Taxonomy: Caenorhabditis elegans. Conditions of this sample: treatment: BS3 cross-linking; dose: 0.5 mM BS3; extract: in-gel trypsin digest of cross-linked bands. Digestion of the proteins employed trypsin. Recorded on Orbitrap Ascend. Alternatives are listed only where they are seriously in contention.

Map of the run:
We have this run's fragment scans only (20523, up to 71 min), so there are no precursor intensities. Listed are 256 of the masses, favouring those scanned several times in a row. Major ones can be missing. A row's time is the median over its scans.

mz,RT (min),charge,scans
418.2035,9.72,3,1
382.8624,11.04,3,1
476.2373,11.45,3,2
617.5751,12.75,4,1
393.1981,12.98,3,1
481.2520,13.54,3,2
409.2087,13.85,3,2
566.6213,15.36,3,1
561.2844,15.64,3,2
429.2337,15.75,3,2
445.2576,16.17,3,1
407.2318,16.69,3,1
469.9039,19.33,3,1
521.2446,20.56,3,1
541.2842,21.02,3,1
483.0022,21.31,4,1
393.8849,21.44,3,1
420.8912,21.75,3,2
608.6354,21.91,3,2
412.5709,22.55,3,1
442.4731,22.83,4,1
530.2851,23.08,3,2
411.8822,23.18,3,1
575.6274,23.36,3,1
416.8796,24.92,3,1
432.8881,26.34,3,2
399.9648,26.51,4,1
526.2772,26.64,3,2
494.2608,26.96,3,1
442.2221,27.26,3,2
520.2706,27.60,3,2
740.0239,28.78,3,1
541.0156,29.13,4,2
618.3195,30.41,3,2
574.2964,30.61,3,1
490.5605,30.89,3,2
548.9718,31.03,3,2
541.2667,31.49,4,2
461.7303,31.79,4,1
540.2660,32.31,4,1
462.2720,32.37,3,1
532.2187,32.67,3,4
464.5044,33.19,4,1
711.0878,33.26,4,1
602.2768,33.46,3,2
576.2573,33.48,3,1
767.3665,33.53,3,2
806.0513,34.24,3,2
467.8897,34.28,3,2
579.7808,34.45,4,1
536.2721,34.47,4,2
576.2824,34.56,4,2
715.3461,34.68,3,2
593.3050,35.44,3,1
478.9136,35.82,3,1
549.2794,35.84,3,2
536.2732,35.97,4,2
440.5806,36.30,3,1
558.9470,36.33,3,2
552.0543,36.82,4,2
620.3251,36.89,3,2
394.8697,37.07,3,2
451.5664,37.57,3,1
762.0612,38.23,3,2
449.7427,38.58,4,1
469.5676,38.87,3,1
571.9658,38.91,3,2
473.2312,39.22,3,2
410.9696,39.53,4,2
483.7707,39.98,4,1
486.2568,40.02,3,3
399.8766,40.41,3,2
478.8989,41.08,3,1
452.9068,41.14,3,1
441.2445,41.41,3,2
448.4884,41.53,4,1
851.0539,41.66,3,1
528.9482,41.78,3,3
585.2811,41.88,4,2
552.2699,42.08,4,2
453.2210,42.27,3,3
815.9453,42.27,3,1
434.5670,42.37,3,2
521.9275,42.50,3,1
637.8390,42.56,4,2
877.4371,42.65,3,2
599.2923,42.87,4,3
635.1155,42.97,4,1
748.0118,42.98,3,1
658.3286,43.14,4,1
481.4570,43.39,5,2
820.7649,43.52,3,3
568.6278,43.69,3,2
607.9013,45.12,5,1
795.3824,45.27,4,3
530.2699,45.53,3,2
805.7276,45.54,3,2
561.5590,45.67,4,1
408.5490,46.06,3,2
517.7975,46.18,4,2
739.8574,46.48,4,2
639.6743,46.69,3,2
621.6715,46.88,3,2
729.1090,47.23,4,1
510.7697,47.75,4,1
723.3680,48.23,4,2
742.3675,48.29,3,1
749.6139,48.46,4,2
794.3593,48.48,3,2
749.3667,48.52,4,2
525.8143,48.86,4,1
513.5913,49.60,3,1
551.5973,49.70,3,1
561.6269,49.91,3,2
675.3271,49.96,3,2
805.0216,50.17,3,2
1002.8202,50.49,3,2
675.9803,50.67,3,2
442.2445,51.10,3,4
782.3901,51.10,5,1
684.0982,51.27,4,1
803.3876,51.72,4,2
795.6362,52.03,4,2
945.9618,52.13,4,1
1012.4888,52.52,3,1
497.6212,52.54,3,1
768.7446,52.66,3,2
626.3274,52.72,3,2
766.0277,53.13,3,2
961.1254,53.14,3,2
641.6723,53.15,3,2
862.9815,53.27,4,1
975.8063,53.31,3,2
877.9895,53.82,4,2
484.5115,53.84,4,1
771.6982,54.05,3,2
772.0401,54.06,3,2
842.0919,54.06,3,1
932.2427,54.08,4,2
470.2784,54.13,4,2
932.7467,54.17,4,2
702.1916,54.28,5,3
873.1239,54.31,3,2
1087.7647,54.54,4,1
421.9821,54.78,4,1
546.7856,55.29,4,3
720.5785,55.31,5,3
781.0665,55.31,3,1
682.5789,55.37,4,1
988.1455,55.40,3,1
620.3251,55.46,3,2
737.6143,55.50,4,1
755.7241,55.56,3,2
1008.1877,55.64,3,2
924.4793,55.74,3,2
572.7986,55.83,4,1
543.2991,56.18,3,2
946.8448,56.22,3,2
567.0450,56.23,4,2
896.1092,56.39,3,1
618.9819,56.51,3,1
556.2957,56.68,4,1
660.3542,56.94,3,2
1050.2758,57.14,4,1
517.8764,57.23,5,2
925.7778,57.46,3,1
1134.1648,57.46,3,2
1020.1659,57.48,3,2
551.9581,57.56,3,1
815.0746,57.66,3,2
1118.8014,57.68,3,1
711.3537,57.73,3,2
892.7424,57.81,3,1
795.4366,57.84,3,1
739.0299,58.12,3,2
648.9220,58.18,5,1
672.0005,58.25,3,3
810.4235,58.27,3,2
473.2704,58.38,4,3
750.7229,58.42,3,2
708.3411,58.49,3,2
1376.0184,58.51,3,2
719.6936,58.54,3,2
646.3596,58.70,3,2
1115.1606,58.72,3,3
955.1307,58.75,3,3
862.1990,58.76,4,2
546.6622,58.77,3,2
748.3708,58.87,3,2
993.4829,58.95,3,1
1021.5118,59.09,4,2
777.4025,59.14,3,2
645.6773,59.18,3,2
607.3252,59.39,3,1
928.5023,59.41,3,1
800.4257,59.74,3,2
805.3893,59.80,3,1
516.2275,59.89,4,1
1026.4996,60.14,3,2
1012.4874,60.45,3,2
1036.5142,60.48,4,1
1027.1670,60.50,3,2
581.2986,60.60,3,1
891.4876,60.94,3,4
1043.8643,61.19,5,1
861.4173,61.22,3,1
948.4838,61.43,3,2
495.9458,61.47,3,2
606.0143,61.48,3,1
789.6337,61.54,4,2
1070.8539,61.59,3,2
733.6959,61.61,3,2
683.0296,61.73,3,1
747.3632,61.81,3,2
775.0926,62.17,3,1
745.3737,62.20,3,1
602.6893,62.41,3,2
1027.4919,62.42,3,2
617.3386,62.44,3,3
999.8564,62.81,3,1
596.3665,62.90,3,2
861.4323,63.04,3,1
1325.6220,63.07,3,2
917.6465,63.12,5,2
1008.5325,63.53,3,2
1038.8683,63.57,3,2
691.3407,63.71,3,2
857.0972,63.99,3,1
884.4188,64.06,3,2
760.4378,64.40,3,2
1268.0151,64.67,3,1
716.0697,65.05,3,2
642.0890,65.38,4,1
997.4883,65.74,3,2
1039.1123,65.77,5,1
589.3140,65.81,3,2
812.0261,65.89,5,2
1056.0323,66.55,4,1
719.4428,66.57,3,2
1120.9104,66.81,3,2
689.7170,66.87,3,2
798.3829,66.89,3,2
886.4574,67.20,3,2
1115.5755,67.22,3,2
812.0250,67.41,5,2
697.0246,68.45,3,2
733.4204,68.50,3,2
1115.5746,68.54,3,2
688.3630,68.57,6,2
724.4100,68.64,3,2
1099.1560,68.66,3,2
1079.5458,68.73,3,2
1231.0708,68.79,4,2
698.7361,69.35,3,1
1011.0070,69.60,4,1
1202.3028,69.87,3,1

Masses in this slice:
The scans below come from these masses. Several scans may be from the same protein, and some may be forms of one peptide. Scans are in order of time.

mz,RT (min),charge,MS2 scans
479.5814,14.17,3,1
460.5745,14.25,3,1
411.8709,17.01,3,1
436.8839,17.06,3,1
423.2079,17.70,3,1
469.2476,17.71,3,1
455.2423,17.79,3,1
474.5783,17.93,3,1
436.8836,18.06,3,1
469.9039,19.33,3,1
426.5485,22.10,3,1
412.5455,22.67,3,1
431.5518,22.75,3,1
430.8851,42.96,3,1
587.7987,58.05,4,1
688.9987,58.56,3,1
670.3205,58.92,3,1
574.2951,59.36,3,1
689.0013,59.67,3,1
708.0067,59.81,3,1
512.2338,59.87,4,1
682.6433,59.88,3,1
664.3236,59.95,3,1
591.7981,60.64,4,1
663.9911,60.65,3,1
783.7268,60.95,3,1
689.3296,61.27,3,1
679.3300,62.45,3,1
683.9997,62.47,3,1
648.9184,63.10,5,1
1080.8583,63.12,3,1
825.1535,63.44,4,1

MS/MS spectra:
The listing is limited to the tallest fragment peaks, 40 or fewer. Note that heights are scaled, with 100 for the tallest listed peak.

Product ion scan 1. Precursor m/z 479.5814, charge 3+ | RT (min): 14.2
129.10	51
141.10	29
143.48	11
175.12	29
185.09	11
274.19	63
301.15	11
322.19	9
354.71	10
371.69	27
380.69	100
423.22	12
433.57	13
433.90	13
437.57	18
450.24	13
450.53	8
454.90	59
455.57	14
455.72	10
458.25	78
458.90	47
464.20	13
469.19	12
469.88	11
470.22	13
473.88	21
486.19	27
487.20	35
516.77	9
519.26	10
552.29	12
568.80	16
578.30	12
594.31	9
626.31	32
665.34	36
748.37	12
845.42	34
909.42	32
Explained peaks: 175.12 y1; 301.15 b2; 322.19 y2; 450.24 y3; 458.25 precursor-CH4SO³⁺; 519.26 y8²⁺; 568.80 y9²⁺; 578.30 y4; 594.31 y10-CH4SO²⁺; 626.31 y10²⁺; 665.34 y5; 748.37 y6-CH4SO; 845.42 y7-CH4SO; 909.42 y7
Peptide candidates:
* K(+57.02)DVKPM(+15.99)SQQFR - 0.35
* KD(+57.02)VKPM(+15.99)SQQFR - 0.30
* (+57.02)-KDVKPM(+15.99)SQQFR - 0.20
From: Zinc finger protein sdc-3 (sdc-3, P34706)

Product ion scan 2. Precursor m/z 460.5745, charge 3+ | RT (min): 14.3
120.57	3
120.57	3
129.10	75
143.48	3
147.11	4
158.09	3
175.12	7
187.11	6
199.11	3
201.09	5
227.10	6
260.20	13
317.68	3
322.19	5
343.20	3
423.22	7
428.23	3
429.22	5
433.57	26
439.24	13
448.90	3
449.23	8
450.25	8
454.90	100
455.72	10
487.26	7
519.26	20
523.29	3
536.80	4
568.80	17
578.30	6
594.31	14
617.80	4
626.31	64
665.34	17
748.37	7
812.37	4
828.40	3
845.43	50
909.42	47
Explained peaks: 158.09 y1-NH3; 175.12 y1; 227.10 b2-NH3; 322.19 y2; 343.20 b3; 439.24 precursor-CH4SO³⁺; 450.25 y3; 454.90 precursor-NH3³⁺; 487.26 y8-CH4SO²⁺; 519.26 y8²⁺; 536.80 y9-CH4SO²⁺; 568.80 y9²⁺; 578.30 y4; 594.31 y10-CH4SO²⁺; 617.80 y10-NH3²⁺; 626.31 y10²⁺; 665.34 y5; 748.37 y6-CH4SO; 812.37 y6; 845.43 y7-CH4SO; 909.42 y7
Peptide candidates:
* KDVKPM(+15.99)SQQFR - 0.99
From: Zinc finger protein sdc-3 (sdc-3, P34706)

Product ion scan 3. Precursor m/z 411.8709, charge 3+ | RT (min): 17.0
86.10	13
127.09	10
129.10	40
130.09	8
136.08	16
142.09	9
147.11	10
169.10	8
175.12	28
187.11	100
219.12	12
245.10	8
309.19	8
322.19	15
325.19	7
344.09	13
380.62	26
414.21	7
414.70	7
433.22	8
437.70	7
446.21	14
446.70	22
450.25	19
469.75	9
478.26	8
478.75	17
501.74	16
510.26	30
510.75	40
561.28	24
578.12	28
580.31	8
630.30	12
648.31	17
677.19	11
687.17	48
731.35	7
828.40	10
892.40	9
Against scan 2, this peptide measures about 146.11 Da lighter. Shared peaks include scan 2's y1, y2 and y3. Moved by the same mass, divided by the ion's charge: that scan's y8²⁺ to 446.21 (y7²⁺ here).
Explained peaks: 175.12 y1; 187.11 a2; 322.19 y2; 325.19 b3-H2O; 414.21 y7-CH4SO²⁺; 433.22 y3-NH3; 437.70 y7-NH3²⁺; 446.21 y7²⁺; 450.25 y3; 478.26 y8-CH4SO²⁺; 501.74 y8-NH3²⁺; 510.26 y8²⁺; 561.28 y4-NH3; 630.30 y5-NH3
Peptide candidates:
* DVKPM(+15.99)S(-18.01)QQFR - 0.85
From: Zinc finger protein sdc-3 (sdc-3, P34706)

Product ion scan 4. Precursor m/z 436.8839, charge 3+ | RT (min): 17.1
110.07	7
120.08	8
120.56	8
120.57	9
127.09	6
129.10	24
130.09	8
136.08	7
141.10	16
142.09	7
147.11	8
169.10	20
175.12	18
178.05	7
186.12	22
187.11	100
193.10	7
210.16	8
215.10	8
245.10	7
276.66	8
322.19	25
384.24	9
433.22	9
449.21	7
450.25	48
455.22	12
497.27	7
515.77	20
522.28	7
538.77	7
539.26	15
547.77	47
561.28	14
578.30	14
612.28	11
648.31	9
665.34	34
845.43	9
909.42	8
Compared with scan 2, this peptide measures about 71.07 Da lighter. Shared peaks include scan 2's y1, y2, y3, y4, y5 and y7.
Explained peaks: 120.08 F immonium; 175.12 y1; 187.11 a2; 215.10 b2; 245.10 PM(+15.99) internal; 322.19 y2; 433.22 y3-NH3; 450.25 y3; 455.22 y7²⁺; 497.27 b4; 515.77 y8-CH4SO²⁺; 538.77 y8-H2O²⁺; 539.26 y8-NH3²⁺; 547.77 y8²⁺; 561.28 y4-NH3; 578.30 y4; 648.31 y5-NH3; 665.34 y5; 845.43 y7-CH4SO; 909.42 y7
Peptide candidates:
* DVK(+57.02)PM(+15.99)SQQFR - 0.85
From: Zinc finger protein sdc-3 (sdc-3, P34706)

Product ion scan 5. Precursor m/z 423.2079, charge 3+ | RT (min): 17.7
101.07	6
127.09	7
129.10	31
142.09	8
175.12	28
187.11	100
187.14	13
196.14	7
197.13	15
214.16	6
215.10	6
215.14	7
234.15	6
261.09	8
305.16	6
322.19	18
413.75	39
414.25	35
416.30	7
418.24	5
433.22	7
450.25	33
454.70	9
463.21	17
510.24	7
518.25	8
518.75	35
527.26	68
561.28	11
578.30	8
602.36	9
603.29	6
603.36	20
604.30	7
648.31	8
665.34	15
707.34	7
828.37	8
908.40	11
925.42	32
Relative to scan 4, this peptide measures about 41.03 Da lighter. Shared peaks include that scan's b2, y1, y2, y3, y4 and y5. Moved by the same mass, divided by the ion's charge: that scan's y8²⁺ to 527.26.
Explained peaks: 101.07 Q immonium; 175.12 y1; 187.11 a2; 215.10 b2; 261.09 PM(+31.99) internal; 305.16 y2-NH3; 322.19 y2; 433.22 y3-NH3; 450.25 y3; 454.70 y7-NH3²⁺; 463.21 y7²⁺; 518.25 y8-H2O²⁺; 518.75 y8-NH3²⁺; 527.26 y8²⁺; 561.28 y4-NH3; 578.30 y4; 648.31 y5-NH3; 665.34 y5; 828.37 y6; 908.40 y7-NH3; 925.42 y7
Peptide candidates:
* DVKPM(+31.99)SQQFR - 0.90
From: Zinc finger protein sdc-3 (sdc-3, P34706)

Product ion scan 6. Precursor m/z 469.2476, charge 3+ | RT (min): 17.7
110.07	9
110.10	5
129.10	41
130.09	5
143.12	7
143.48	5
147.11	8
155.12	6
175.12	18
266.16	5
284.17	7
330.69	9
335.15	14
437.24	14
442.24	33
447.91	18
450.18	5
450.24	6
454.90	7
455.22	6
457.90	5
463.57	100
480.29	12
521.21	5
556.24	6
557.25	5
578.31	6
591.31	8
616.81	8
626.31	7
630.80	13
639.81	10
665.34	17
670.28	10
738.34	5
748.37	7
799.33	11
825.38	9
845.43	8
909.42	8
Against scan 2, this peptide measures about 26.02 Da heavier. Recurring here: that scan's y1, y3, y4, y5, y7 and y10²⁺.
Explained peaks: 155.12 b1; 175.12 y1; 447.91 precursor-CH4SO³⁺; 450.24 y3; 455.22 y7²⁺; 463.57 precursor-NH3³⁺; 578.31 y4; 626.31 y10²⁺; 665.34 y5; 748.37 y6-CH4SO; 845.43 y7-CH4SO; 909.42 y7
Peptide candidates:
* (+26.02)-KDVKPM(+15.99)SQQFR - 0.75
From: Zinc finger protein sdc-3 (sdc-3, P34706), if the peptide is right

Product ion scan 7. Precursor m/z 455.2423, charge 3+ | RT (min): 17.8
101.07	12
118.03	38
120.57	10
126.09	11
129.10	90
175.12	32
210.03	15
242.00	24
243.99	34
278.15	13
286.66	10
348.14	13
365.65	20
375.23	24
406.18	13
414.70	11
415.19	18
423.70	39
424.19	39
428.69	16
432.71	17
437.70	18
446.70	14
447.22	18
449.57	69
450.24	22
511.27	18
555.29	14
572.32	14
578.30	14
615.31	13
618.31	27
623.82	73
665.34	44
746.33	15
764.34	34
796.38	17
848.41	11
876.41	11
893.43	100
Relative to scan 2, the neutral mass is about 16.00 Da lighter. Recurring here: that scan's y1, y3, y4 and y5. Moved by the same mass, divided by the ion's charge: that scan's y6 to 796.38, y7 to 893.43, y8²⁺ to 511.27, y10²⁺ to 618.31.
Explained peaks: 101.07 Q immonium; 175.12 y1; 447.22 y7²⁺; 449.57 precursor-NH3³⁺; 450.24 y3; 511.27 y8²⁺; 578.30 y4; 618.31 y10²⁺; 665.34 y5; 796.38 y6; 876.41 y7-NH3; 893.43 y7
Peptide candidates:
* KDVKPMSQQFR - 0.99
From: Zinc finger protein sdc-3 (sdc-3, P34706)

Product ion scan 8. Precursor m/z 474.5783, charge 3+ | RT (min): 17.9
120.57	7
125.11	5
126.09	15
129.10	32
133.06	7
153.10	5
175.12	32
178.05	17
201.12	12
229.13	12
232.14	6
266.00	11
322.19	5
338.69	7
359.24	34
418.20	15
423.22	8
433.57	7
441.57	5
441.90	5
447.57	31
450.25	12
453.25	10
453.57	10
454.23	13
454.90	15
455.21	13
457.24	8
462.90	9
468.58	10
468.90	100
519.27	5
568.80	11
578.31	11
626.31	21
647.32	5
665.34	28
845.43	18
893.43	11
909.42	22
Relative to scan 2, this peptide measures about 42.01 Da heavier. The peaks in common include that scan's y2, y3, y4, y5, y7, y8²⁺, y9²⁺ and y10²⁺.
Explained peaks: 175.12 y1; 322.19 y2; 423.22 y7-CH4SO²⁺; 450.25 y3; 453.25 precursor-CH4SO³⁺; 455.21 y7²⁺; 468.58 precursor-H2O³⁺; 468.90 precursor-NH3³⁺; 519.27 y8²⁺; 568.80 y9²⁺; 578.31 y4; 626.31 y10²⁺; 647.32 y5-H2O; 665.34 y5; 845.43 y7-CH4SO; 909.42 y7
Peptide candidates:
* (+42.01)-KDVKPM(+15.99)SQQFR - 0.70
* K(+42.01)DVKPM(+15.99)SQQFR - 0.10
From: Zinc finger protein sdc-3 (sdc-3, P34706), if the peptide is right

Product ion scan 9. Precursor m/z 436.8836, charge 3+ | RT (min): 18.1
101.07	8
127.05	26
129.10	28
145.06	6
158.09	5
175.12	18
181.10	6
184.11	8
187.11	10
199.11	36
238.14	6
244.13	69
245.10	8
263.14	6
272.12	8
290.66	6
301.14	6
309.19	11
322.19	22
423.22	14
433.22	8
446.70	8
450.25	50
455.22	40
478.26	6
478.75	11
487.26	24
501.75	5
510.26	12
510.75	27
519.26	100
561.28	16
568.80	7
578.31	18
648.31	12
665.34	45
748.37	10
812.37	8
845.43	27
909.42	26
The same precursor as scan 4. A modification may sit on another residue here, which would move the fragments between the two sites. Shared peaks include scan 4's y1, y2, y3, y4, y5, y7 and y7²⁺.
Explained peaks: 101.07 Q immonium; 145.06 a1; 158.09 y1-NH3; 175.12 y1; 244.13 a2; 245.10 PM(+15.99) internal; 272.12 b2; 322.19 y2; 423.22 y7-CH4SO²⁺; 433.22 y3-NH3; 446.70 y7-NH3²⁺; 450.25 y3; 455.22 y7²⁺; 487.26 y8-CH4SO²⁺; 510.26 y8-H2O²⁺; 510.75 y8-NH3²⁺; 519.26 y8²⁺; 561.28 y4-NH3; 568.80 y9²⁺; 578.31 y4; 648.31 y5-NH3; 665.34 y5; 748.37 y6-CH4SO; 812.37 y6; 845.43 y7-CH4SO; 909.42 y7
Peptide candidates:
* (+57.02)-DVKPM(+15.99)SQQFR - 0.80
* D(+57.02)VKPM(+15.99)SQQFR - 0.10
From: Zinc finger protein sdc-3 (sdc-3, P34706)

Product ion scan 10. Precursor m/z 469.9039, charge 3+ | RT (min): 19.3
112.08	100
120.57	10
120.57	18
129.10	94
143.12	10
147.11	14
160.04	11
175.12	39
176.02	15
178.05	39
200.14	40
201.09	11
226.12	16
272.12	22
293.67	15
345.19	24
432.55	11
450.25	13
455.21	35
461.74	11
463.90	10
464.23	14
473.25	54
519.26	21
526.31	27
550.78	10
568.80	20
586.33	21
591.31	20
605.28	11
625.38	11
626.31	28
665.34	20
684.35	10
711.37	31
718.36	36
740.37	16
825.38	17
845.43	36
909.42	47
Against scan 2, the neutral mass is about 27.99 Da heavier. Recurring here: that scan's y1, y3, y5, y7, y8²⁺, y9²⁺ and y10²⁺.
Explained peaks: 129.10 a1; 175.12 y1; 272.12 b2; 450.25 y3; 455.21 y7²⁺; 463.90 precursor-H2O³⁺; 464.23 precursor-NH3³⁺; 519.26 y8²⁺; 568.80 y9²⁺; 626.31 y10²⁺; 665.34 y5; 845.43 y7-CH4SO; 909.42 y7
Peptide candidates:
* K(+27.99)DVKPM(+15.99)SQQFR - 0.70
* (+27.99)-KDVKPM(+15.99)SQQFR - 0.15
From: Zinc finger protein sdc-3 (sdc-3, P34706)

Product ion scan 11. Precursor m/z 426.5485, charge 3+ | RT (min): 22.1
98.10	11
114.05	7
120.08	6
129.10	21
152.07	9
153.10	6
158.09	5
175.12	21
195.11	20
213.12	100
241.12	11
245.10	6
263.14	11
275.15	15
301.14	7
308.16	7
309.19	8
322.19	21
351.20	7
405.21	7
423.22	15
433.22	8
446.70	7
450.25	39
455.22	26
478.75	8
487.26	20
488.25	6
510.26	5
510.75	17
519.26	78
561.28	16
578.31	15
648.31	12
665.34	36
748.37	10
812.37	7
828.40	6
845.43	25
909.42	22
Relative to scan 4, this peptide measures about 31.01 Da lighter. Recurring here: that scan's y1, y2, y3, y4, y5, y7 and y7²⁺.
Explained peaks: 114.05 a1; 120.08 F immonium; 158.09 y1-NH3; 175.12 y1; 213.12 a2; 241.12 b2; 245.10 PM(+15.99) internal; 322.19 y2; 351.20 b3-H2O; 405.21 precursor-CH4SO³⁺; 423.22 y7-CH4SO²⁺; 433.22 y3-NH3; 446.70 y7-NH3²⁺; 450.25 y3; 455.22 y7²⁺; 487.26 y8-CH4SO²⁺; 510.26 y8-H2O²⁺; 510.75 y8-NH3²⁺; 519.26 y8²⁺; 561.28 y4-NH3; 578.31 y4; 648.31 y5-NH3; 665.34 y5; 748.37 y6-CH4SO; 812.37 y6; 845.43 y7-CH4SO; 909.42 y7
Peptide candidates:
* (+26.02)-DVKPM(+15.99)SQQFR - 0.90
From: Zinc finger protein sdc-3 (sdc-3, P34706)

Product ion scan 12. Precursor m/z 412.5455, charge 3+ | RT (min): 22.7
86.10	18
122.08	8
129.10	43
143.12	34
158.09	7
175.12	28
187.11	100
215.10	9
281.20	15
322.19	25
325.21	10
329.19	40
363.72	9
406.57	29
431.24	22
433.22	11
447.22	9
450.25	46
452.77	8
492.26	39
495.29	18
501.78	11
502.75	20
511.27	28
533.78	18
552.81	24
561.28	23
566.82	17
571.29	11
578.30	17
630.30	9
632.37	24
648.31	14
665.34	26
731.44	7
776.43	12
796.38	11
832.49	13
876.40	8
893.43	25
Relative to scan 5, this peptide measures about 31.99 Da lighter. Recurring here: scan 5's b2, y1, y2, y3, y4 and y5. Shifted by that mass, divided by the ion's charge: that scan's y6 to 796.38, y7 to 893.43, y7²⁺ to 447.22, y8²⁺ to 511.27.
Explained peaks: 158.09 y1-NH3; 175.12 y1; 187.11 a2; 215.10 b2; 322.19 y2; 433.22 y3-NH3; 447.22 y7²⁺; 450.25 y3; 502.75 y8-NH3²⁺; 511.27 y8²⁺; 561.28 y4-NH3; 571.29 b5; 578.30 y4; 648.31 y5-NH3; 665.34 y5; 796.38 y6; 876.40 y7-NH3; 893.43 y7
Peptide candidates:
* DVKPMSQQFR - 0.99
From: Zinc finger protein sdc-3 (sdc-3, P34706)

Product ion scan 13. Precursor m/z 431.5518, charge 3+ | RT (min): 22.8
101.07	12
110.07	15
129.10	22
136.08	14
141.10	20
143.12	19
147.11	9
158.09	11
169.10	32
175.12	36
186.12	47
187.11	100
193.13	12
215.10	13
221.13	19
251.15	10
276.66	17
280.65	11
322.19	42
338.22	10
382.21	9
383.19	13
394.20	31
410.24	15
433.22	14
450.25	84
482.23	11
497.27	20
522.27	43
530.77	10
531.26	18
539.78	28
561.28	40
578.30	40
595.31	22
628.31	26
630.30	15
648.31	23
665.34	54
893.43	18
Relative to scan 12, the neutral mass is about 57.02 Da heavier. Recurring here: scan 12's b2, y1, y2, y3, y4, y5 and y7. Moved by the same mass, divided by the ion's charge: scan 12's b5 to 628.31, y8²⁺ to 539.78.
Explained peaks: 101.07 Q immonium; 158.09 y1-NH3; 175.12 y1; 187.11 a2; 215.10 b2; 322.19 y2; 382.21 b3-H2O; 383.19 b3-NH3; 433.22 y3-NH3; 450.25 y3; 497.27 b4; 530.77 y8-H2O²⁺; 531.26 y8-NH3²⁺; 539.78 y8²⁺; 561.28 y4-NH3; 578.30 y4; 628.31 b5; 648.31 y5-NH3; 665.34 y5; 893.43 y7
Peptide candidates:
* DVK(+57.02)PMSQQFR - 0.85
From: Zinc finger protein sdc-3 (sdc-3, P34706)

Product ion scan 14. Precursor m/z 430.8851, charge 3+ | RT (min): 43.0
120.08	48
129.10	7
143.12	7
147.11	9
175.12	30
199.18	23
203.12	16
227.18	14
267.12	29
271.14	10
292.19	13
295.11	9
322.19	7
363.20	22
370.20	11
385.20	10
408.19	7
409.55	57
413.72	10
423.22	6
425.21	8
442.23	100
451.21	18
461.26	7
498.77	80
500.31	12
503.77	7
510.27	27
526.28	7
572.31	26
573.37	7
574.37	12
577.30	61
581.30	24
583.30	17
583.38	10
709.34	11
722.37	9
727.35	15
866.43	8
Explained peaks: no assignments
Peptide candidates: unknown

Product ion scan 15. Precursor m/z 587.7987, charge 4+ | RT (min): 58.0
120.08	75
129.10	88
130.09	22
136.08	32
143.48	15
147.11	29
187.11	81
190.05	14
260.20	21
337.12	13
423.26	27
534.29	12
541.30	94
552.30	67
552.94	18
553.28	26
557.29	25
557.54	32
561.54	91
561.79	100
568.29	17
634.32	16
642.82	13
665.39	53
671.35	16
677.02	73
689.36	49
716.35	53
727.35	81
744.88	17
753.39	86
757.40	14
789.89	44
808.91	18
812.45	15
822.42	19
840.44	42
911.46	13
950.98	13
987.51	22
Explained peaks: 120.08 F immonium; 129.10 y1-H2O; 130.09 y1-NH3; 136.08 Y immonium; 147.11 y1; 260.20 y2; 423.26 y3; 534.29 y4-H2O; 552.30 y4; 665.39 y5; 689.36 y10²⁺; 744.88 y11-NH3²⁺; 753.39 y11²⁺; 808.91 y12-NH3²⁺; 812.45 y6
Peptide candidates:
* (+57.02)-DVKPMSQQFRDFFIEYLK - 0.25
* DVK(+57.02)PMSQQFRDFFIEYLK - 0.10
From: Zinc finger protein sdc-3 (sdc-3, P34706), if the peptide is right

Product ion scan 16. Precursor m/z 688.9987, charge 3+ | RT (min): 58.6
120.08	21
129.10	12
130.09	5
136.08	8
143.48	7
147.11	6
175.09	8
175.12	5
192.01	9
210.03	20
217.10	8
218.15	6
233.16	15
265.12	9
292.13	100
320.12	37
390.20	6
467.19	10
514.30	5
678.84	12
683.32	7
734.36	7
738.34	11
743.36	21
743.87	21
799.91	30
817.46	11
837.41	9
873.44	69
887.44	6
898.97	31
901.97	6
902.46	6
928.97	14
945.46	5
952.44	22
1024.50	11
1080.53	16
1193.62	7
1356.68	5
Explained peaks: 120.08 F immonium; 129.10 y1-H2O; 130.09 y1-NH3; 136.08 Y immonium; 147.11 y1; 218.15 y2; 292.13 a2; 320.12 b2; 390.20 FIE internal; 467.19 b3; 678.84 y11²⁺; 734.36 y12-H2O²⁺; 738.34 y6; 743.36 y12²⁺; 743.87 y12²⁺ iso1; 799.91 y13²⁺; 837.41 y7; 873.44 y14²⁺; 952.44 y8; 1080.53 y9; 1193.62 y10; 1356.68 y11
Peptide candidates:
* (+57.02)-DFFIEYLKDVNENYAK - 0.40
* D(+57.02)FFIEYLKDVNENYAK - 0.30
From: Zinc finger protein sdc-3 (sdc-3, P34706), if the peptide is right

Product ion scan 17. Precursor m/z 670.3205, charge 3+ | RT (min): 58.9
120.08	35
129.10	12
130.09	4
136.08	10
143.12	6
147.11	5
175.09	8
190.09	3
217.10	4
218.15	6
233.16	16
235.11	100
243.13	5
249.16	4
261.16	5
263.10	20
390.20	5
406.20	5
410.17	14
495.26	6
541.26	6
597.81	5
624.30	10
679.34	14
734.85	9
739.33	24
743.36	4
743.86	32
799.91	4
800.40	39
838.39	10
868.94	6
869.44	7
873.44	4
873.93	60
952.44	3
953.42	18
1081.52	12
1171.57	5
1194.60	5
Explained peaks: 120.08 F immonium; 129.10 y1-H2O; 130.09 y1-NH3; 136.08 Y immonium; 147.11 y1; 218.15 y2; 233.16 FI-CO internal; 235.11 a2; 243.13 IE internal; 261.16 FI internal; 263.10 b2; 390.20 FIE internal; 406.20 IEY internal; 410.17 b3; 495.26 y4; 541.26 y9²⁺; 597.81 y10²⁺; 624.30 y5; 679.34 y11²⁺; 734.85 y12-H2O²⁺; 739.33 y6; 743.86 y12²⁺; 800.40 y13²⁺; 838.39 y7; 873.93 y14²⁺; 953.42 y8; 1081.52 y9; 1171.57 b9; 1194.60 y10
Peptide candidates:
* DFFIEYLKDVN(+0.98)ENYAK - 0.99
From: Zinc finger protein sdc-3 (sdc-3, P34706)

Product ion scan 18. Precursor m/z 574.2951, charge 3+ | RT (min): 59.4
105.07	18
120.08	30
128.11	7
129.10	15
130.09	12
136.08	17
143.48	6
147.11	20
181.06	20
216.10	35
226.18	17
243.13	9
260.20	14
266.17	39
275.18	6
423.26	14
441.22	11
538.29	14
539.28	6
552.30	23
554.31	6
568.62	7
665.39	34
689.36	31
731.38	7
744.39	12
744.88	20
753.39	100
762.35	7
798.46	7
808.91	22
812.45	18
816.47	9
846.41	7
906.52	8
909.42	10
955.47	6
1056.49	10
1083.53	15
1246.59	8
Explained peaks: 120.08 F immonium; 129.10 y1-H2O; 130.09 y1-NH3; 136.08 Y immonium; 147.11 y1; 216.10 b2; 243.13 IE internal; 260.20 y2; 423.26 y3; 552.30 y4; 568.62 precursor-NH3³⁺; 665.39 y5; 689.36 y10²⁺; 744.39 y11-H2O²⁺; 744.88 y11-NH3²⁺; 753.39 y11²⁺; 762.35 b6; 808.91 y12-NH3²⁺; 812.45 y6; 909.42 b7; 1056.49 b8
Peptide candidates:
* SQQFRDFFIEYLK - 0.99
From: Zinc finger protein sdc-3 (sdc-3, P34706)

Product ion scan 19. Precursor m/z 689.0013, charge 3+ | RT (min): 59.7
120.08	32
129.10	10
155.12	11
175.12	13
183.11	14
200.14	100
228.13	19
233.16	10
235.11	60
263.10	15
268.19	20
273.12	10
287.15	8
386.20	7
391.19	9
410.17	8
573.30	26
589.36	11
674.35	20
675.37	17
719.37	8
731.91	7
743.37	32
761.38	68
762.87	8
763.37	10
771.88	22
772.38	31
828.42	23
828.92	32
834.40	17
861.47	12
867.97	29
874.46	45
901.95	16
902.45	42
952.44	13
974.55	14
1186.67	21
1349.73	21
Explained peaks: 120.08 F immonium; 129.10 y1-H2O; 200.14 y2-H2O; 235.11 a2; 263.10 b2; 410.17 b3; 762.87 y12-H2O²⁺; 763.37 y12-H2O²⁺ iso1; 771.88 y12²⁺; 772.38 y12²⁺ iso1; 828.42 y13²⁺; 828.92 y13²⁺ iso1; 901.95 y14²⁺; 952.44 y8
Peptide candidates:
* DFFIEYLK(+57.02)DVNENYAK - 0.25
* DFFIE(+57.02)YLKDVNENYAK - 0.10
From: Zinc finger protein sdc-3 (sdc-3, P34706), if the peptide is right

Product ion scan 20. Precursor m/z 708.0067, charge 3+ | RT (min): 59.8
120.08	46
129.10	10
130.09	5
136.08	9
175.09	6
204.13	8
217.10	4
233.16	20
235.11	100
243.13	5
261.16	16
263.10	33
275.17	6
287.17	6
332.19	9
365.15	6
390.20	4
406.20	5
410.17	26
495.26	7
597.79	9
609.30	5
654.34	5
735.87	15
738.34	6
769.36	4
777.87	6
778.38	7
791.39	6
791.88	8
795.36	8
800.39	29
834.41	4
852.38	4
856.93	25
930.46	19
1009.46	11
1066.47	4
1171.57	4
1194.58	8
Explained peaks: no assignments
Peptide candidates: unassigned

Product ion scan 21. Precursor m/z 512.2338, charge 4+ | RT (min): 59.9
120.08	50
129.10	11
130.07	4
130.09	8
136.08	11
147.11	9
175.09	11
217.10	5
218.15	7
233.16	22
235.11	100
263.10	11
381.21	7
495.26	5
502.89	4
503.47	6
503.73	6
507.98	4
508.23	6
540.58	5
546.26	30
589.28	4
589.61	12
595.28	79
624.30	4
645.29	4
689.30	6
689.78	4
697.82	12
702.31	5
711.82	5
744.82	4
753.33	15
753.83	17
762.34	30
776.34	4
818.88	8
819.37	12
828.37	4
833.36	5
Compared with scan 17, the neutral mass is about 36.97 Da heavier. Shared peaks include that scan's b2, y1, y2, y4 and y5. Moved by the same mass, divided by the ion's charge: that scan's y11²⁺ to 697.82, y12²⁺ to 762.34, y13²⁺ to 818.88.
Explained peaks: 120.08 F immonium; 129.10 y1-H2O; 130.09 y1-NH3; 136.08 Y immonium; 147.11 y1; 218.15 y2; 235.11 a2; 263.10 b2; 381.21 y3; 495.26 y4; 507.98 precursor-NH3⁴⁺; 508.23 precursor-NH3⁴⁺ iso1; 546.26 y13³⁺; 595.28 y14³⁺; 624.30 y5; 689.30 y11-NH3²⁺; 697.82 y11²⁺; 711.82 b11²⁺; 753.33 y12-H2O²⁺; 753.83 y12-NH3²⁺; 762.34 y12²⁺; 776.34 b12²⁺; 818.88 y13²⁺; 819.37 y13²⁺ iso1; 833.36 b13²⁺
Peptide candidates:
* DFFIEYLKDVNENYAK + a calcium ion in place of two protons (+37.947 Da) (site open) - 0.90
From: Zinc finger protein sdc-3 (sdc-3, P34706)

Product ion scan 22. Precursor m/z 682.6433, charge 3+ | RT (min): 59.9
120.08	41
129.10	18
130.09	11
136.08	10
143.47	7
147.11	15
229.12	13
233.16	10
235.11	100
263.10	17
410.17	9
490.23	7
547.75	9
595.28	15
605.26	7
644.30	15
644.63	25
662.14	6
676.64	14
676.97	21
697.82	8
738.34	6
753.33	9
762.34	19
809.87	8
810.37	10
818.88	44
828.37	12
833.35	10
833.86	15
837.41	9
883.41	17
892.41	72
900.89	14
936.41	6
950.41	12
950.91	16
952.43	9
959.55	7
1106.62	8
Same neutral mass and time as scan 21, whose b2, b13²⁺, y11²⁺, y12²⁺, y13²⁺ and y14³⁺ are here too. So it is probably the same peptide, although on its own this scan gives no match.
Explained peaks: no assignments
Peptide candidates: unidentified

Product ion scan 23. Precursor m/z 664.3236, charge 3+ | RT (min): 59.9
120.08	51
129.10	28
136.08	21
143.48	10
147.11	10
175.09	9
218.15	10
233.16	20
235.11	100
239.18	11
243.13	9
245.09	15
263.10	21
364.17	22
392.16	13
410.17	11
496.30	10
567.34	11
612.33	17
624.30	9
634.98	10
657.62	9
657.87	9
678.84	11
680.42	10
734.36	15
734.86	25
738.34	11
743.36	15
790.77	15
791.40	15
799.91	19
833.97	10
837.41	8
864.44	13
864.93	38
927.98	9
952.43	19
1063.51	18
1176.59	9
Explained peaks: no assignments
Peptide candidates: unknown

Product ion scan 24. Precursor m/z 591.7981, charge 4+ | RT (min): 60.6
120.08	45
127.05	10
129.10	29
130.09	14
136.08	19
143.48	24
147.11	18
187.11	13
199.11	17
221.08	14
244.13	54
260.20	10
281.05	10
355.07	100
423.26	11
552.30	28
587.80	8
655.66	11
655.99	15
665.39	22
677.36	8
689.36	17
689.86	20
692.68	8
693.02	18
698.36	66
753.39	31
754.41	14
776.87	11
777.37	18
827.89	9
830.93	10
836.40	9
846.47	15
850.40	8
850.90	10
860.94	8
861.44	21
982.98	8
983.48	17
Explained peaks: 120.08 F immonium; 129.10 y1-H2O; 130.09 y1-NH3; 136.08 Y immonium; 147.11 y1; 244.13 a2; 260.20 y2; 423.26 y3; 552.30 y4; 655.66 y15³⁺; 655.99 y15³⁺ iso1; 665.39 y5; 689.36 y10²⁺; 689.86 y10²⁺ iso1; 698.36 y16³⁺; 753.39 y11²⁺; 776.87 b12²⁺; 777.37 b12²⁺ iso1; 850.40 b13²⁺; 850.90 b13²⁺ iso1; 860.94 y13²⁺; 982.98 y15²⁺; 983.48 y15²⁺ iso1
Peptide candidates:
* (+57.02)-DVKPM(+15.99)SQQFRDFFIEYLK - 0.30
* DVK(+57.02)PM(+15.99)SQQFRDFFIEYLK - 0.30
* D(+57.02)VKPM(+15.99)SQQFRDFFIEYLK - 0.10
From: Zinc finger protein sdc-3 (sdc-3, P34706), if the peptide is right

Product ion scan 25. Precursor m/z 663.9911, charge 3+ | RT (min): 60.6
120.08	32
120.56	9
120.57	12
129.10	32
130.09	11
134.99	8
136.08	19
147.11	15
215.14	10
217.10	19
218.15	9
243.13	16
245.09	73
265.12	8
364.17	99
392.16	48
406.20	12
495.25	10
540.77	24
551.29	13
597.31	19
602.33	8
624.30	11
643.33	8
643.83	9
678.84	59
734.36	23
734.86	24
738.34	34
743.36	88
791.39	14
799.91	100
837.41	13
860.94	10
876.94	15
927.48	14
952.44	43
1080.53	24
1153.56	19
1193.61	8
Compared with scan 17, the neutral mass is about 18.99 Da lighter. Recurring here: that scan's y1, y2, y4 and y5.
Explained peaks: 120.08 F immonium; 129.10 y1-H2O; 130.09 y1-NH3; 136.08 Y immonium; 147.11 y1; 215.14 IE-CO internal; 217.10 a2; 218.15 y2; 243.13 IE internal; 245.09 b2; 364.17 a3; 392.16 b3; 406.20 IEY internal; 495.25 y4; 540.77 y9²⁺; 597.31 y10²⁺; 624.30 y5; 678.84 y11²⁺; 734.36 y12-H2O²⁺; 734.86 y12-NH3²⁺; 738.34 y6; 743.36 y12²⁺; 791.39 y13-NH3²⁺; 799.91 y13²⁺; 837.41 y7; 952.44 y8; 1080.53 y9; 1153.56 b9; 1193.61 y10
Peptide candidates:
* D(-18.01)FFIEYLKDVNENYAK - 0.90
From: Zinc finger protein sdc-3 (sdc-3, P34706)

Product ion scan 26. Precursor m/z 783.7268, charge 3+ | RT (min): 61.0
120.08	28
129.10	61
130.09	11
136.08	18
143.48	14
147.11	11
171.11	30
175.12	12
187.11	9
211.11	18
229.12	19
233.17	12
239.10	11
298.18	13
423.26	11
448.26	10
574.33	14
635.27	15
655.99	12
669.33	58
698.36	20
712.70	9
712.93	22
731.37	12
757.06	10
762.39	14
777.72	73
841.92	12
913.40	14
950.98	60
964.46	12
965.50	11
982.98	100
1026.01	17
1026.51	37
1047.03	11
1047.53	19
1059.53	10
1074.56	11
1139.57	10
Explained peaks: 120.08 F immonium; 129.10 y1-H2O; 130.09 y1-NH3; 136.08 Y immonium; 147.11 y1; 229.12 a2; 239.10 b2-H2O; 423.26 y3; 698.36 y16³⁺; 762.39 precursor-CH4SO³⁺; 777.72 precursor-H2O³⁺; 950.98 y15-CH4SO²⁺; 982.98 y15²⁺; 1047.03 y16²⁺; 1047.53 y16²⁺ iso1; 1074.56 y8
Peptide candidates:
* (+42.01)-DVKPM(+15.99)SQQFRDFFIEYLK - 0.25
From: Zinc finger protein sdc-3 (sdc-3, P34706), if the peptide is right

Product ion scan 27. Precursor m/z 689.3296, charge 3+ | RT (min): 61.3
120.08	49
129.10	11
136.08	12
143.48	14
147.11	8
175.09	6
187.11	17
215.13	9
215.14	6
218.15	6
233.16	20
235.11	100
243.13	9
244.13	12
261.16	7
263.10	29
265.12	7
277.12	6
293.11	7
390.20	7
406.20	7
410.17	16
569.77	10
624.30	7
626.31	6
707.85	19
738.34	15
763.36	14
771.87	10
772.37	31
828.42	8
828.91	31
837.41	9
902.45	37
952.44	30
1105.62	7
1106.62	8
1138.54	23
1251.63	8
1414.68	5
Against scan 21, the neutral mass is about 20.06 Da heavier. The peaks in common include scan 21's b2, y1, y2 and y5. Moved by the same mass, divided by the ion's charge: that scan's y11²⁺ to 707.85, y12²⁺ to 772.37, y13²⁺ to 828.91.
Explained peaks: 120.08 F immonium; 129.10 y1-H2O; 136.08 Y immonium; 147.11 y1; 215.14 IE-CO internal; 218.15 y2; 233.16 FI-CO internal; 235.11 a2; 243.13 IE internal; 261.16 FI internal; 263.10 b2; 265.12 EY-CO internal; 293.11 EY internal; 390.20 FIE internal; 406.20 IEY internal; 410.17 b3; 569.77 y9²⁺; 624.30 y5; 626.31 y10²⁺; 707.85 y11²⁺; 738.34 y6; 763.36 y12-H2O²⁺; 772.37 y12²⁺; 828.91 y13²⁺; 837.41 y7; 902.45 y14²⁺; 952.44 y8; 1138.54 y9; 1251.63 y10; 1414.68 y11
Peptide candidates:
* DFFIEYLK(+58.01)DVNENYAK - 0.75
From: Zinc finger protein sdc-3 (sdc-3, P34706), if the peptide is right

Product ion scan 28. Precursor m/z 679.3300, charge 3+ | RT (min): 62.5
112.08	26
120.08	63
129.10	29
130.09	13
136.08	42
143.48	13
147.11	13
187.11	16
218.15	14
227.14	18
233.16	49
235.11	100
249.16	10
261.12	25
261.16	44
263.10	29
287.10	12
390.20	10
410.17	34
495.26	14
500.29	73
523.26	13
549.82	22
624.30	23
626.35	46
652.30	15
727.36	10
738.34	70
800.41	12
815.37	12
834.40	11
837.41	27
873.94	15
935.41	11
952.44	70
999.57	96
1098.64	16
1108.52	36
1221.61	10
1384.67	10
Relative to scan 21, this peptide measures about 9.94 Da lighter. Shared peaks include that scan's b2, y1, y2, y4 and y5.
Explained peaks: 120.08 F immonium; 129.10 y1-H2O; 130.09 y1-NH3; 136.08 Y immonium; 147.11 y1; 218.15 y2; 233.16 FI-CO internal; 235.11 a2; 261.16 FI internal; 263.10 b2; 390.20 FIE internal; 410.17 b3; 495.26 y4; 523.26 b4; 624.30 y5; 652.30 b5; 738.34 y6; 815.37 b6; 837.41 y7; 935.41 y8-NH3; 952.44 y8; 1108.52 y9; 1221.61 y10; 1384.67 y11
Peptide candidates:
* DFFIEYLK(+27.99)DVNENYAK - 0.90
From: Zinc finger protein sdc-3 (sdc-3, P34706)

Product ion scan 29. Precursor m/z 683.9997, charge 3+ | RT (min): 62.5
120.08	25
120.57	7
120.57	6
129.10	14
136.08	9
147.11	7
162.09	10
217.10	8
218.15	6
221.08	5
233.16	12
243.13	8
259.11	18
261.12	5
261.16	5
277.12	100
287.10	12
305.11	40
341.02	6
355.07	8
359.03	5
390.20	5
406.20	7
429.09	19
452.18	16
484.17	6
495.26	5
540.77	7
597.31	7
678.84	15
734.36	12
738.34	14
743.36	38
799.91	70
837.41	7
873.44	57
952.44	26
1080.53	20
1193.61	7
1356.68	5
Compared with scan 21, this peptide measures about 4.07 Da heavier. Shared peaks include that scan's y1, y2 and y4.
Explained peaks: 120.08 F immonium; 129.10 y1-H2O; 136.08 Y immonium; 147.11 y1; 218.15 y2; 233.16 FI-CO internal; 243.13 IE internal; 261.16 FI internal; 277.12 a2; 287.10 b2-H2O; 305.11 b2; 390.20 FIE internal; 406.20 IEY internal; 452.18 b3; 495.26 y4; 540.77 y9²⁺; 597.31 y10²⁺; 678.84 y11²⁺; 734.36 y12-H2O²⁺; 738.34 y6; 743.36 y12²⁺; 799.91 y13²⁺; 837.41 y7; 873.44 y14²⁺; 952.44 y8; 1080.53 y9; 1193.61 y10; 1356.68 y11
Peptide candidates:
* (+42.01)-DFFIEYLKDVNENYAK - 0.70
From: Zinc finger protein sdc-3 (sdc-3, P34706), if the peptide is right

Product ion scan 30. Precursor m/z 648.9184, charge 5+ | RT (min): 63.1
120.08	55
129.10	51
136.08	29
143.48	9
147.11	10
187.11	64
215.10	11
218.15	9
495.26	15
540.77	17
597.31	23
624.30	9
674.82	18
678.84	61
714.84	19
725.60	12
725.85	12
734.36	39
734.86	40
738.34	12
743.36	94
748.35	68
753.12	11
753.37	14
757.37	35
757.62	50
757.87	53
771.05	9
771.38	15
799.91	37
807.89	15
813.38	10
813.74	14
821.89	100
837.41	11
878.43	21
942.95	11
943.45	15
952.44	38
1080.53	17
Compared with scan 21, this peptide measures about 1194.65 Da heavier. Shared peaks include that scan's y1, y2, y4 and y5.
Explained peaks: 120.08 F immonium; 129.10 y1-H2O; 136.08 Y immonium; 147.11 y1; 187.11 a2; 215.10 b2; 218.15 y2; 495.26 y4; 540.77 y9²⁺; 597.31 y10²⁺; 624.30 y5; 674.82 b11²⁺; 678.84 y11²⁺; 734.36 y12-H2O²⁺; 734.86 y12-H2O²⁺ iso1; 738.34 y6; 743.36 y12²⁺; 748.35 b12²⁺; 771.05 y18³⁺; 771.38 y18³⁺ iso1; 799.91 y13²⁺; 813.38 b13-NH3²⁺; 813.74 y19³⁺; 821.89 b13²⁺; 837.41 y7; 878.43 b14²⁺; 942.95 b15²⁺; 943.45 b15²⁺ iso1; 952.44 y8; 1080.53 y9
Peptide candidates:
* DVKPM(+15.99)SQQFRDFFIEYLKDVNENYAK - 0.99
From: Zinc finger protein sdc-3 (sdc-3, P34706)

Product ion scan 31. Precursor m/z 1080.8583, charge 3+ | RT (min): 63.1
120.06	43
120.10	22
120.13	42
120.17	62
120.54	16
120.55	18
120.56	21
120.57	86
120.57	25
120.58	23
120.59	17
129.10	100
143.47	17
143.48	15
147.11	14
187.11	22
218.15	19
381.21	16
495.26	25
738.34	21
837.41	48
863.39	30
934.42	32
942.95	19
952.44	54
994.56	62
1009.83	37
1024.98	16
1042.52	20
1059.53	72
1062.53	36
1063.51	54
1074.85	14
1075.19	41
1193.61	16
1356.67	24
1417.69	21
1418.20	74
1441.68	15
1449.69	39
Same neutral mass as scan 30, at another charge and at about the same time. The peaks in common include scan 30's b15²⁺, y1, y2, y4, y6, y7 and y8.
Explained peaks: 129.10 y1-H2O; 147.11 y1; 187.11 a2; 218.15 y2; 381.21 y3; 495.26 y4; 738.34 y6; 837.41 y7; 934.42 y8-H2O; 942.95 b15²⁺; 952.44 y8; 1042.52 y25³⁺; 1059.53 precursor-CH4SO³⁺; 1063.51 y9-NH3; 1074.85 precursor-H2O³⁺; 1075.19 precursor-NH3³⁺; 1193.61 y10; 1356.67 y11; 1417.69 y23-CH4SO²⁺; 1449.69 y23²⁺
Peptide candidates:
* DVKPM(+15.99)SQQFRDFFIEYLKDVNENYAK - 0.90
From: Zinc finger protein sdc-3 (sdc-3, P34706)

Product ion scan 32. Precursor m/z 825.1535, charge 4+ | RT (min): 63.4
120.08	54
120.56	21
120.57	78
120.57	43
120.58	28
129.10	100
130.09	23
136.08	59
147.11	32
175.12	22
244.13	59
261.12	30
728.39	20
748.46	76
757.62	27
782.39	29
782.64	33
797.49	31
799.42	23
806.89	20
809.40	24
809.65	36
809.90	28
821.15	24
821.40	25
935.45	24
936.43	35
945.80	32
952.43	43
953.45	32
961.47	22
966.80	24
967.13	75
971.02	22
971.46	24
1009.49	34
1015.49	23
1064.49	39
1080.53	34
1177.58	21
Explained peaks: 120.08 F immonium; 129.10 y1-H2O; 130.09 y1-NH3; 136.08 Y immonium; 147.11 y1; 952.43 y8; 966.80 y23³⁺; 967.13 y23³⁺ iso1; 971.46 b15²⁺; 1080.53 y9
Peptide candidates:
* DVK(+57.02)PM(+15.99)SQQFRDFFIEYLKDVNENYAK - 0.15
* DVKPM(+15.99)SQQFRD(+57.02)FFIEYLKDVNENYAK - 0.05
* D(+57.02)VKPM(+15.99)SQQFRDFFIEYLKDVNENYAK - 0.05
* DVKPM(+15.99)SQQFRDFFIE(+57.02)YLKDVNENYAK - 0.05
From: Zinc finger protein sdc-3 (sdc-3, P34706), if the peptide is right

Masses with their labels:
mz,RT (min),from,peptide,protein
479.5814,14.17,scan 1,K(+57.02)DVKPM(+15.99)SQQFR (site uncertain),sdc-3
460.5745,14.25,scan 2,KDVKPM(+15.99)SQQFR,sdc-3
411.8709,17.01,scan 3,DVKPM(+15.99)S(-18.01)QQFR,sdc-3
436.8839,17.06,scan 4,DVK(+57.02)PM(+15.99)SQQFR,sdc-3
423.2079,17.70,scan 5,DVKPM(+31.99)SQQFR,sdc-3
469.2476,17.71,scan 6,(+26.02)-KDVKPM(+15.99)SQQFR (uncertain),"sdc-3, if the peptide is right"
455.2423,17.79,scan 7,KDVKPMSQQFR,sdc-3
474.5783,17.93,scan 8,(+42.01)-KDVKPM(+15.99)SQQFR (uncertain),"sdc-3, if the peptide is right"
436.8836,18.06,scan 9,(+57.02)-DVKPM(+15.99)SQQFR (site uncertain),sdc-3
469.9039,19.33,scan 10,K(+27.99)DVKPM(+15.99)SQQFR (site uncertain),sdc-3
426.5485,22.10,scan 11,(+26.02)-DVKPM(+15.99)SQQFR,sdc-3
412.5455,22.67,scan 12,DVKPMSQQFR,sdc-3
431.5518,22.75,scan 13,DVK(+57.02)PMSQQFR,sdc-3
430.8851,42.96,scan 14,unknown,-
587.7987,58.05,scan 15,(+57.02)-DVKPMSQQFRDFFIEYLK (only a guess),"sdc-3, if the peptide is right"
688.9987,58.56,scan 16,(+57.02)-DFFIEYLKDVNENYAK (only a guess),"sdc-3, if the peptide is right"
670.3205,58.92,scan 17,DFFIEYLKDVN(+0.98)ENYAK,sdc-3
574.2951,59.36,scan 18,SQQFRDFFIEYLK,sdc-3
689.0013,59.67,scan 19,DFFIEYLK(+57.02)DVNENYAK (only a guess),"sdc-3, if the peptide is right"
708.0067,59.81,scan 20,unknown,-
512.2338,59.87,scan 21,DFFIEYLKDVNENYAK with a calcium ion in place of two protons (+37.947 Da) (unlocalised),sdc-3
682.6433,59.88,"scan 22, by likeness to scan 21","DFFIEYLKDVNENYAK, carrying a calcium ion in place of two protons (+37.947 Da) at an undetermined site",sdc-3
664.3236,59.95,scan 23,unknown,-
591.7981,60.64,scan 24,(+57.02)-DVKPM(+15.99)SQQFRDFFIEYLK (only a guess),"sdc-3, if the peptide is right"
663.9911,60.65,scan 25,D(-18.01)FFIEYLKDVNENYAK,sdc-3
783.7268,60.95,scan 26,(+42.01)-DVKPM(+15.99)SQQFRDFFIEYLK (only a guess),"sdc-3, if the peptide is right"
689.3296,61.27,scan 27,DFFIEYLK(+58.01)DVNENYAK (uncertain),"sdc-3, if the peptide is right"
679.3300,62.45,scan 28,DFFIEYLK(+27.99)DVNENYAK,sdc-3
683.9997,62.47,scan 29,(+42.01)-DFFIEYLKDVNENYAK (uncertain),"sdc-3, if the peptide is right"
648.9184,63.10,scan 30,DVKPM(+15.99)SQQFRDFFIEYLKDVNENYAK,sdc-3
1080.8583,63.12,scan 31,DVKPM(+15.99)SQQFRDFFIEYLKDVNENYAK,sdc-3
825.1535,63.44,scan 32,DVK(+57.02)PM(+15.99)SQQFRDFFIEYLKDVNENYAK (only a guess),"sdc-3, if the peptide is right"

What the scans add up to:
- Scans 1, 2, 3, 4, 5, 7, 9, 10, 11, 12, 13, 17, 18, 21, 25, 28, 30 and 31: 5 peptides of Zinc finger protein sdc-3 (sdc-3, P34706). These scans cover residues 2008-2034 of its 2150 residues. Scans 6, 8, 15, 16, 19, 24, 26, 27, 29 and 32 may belong here too.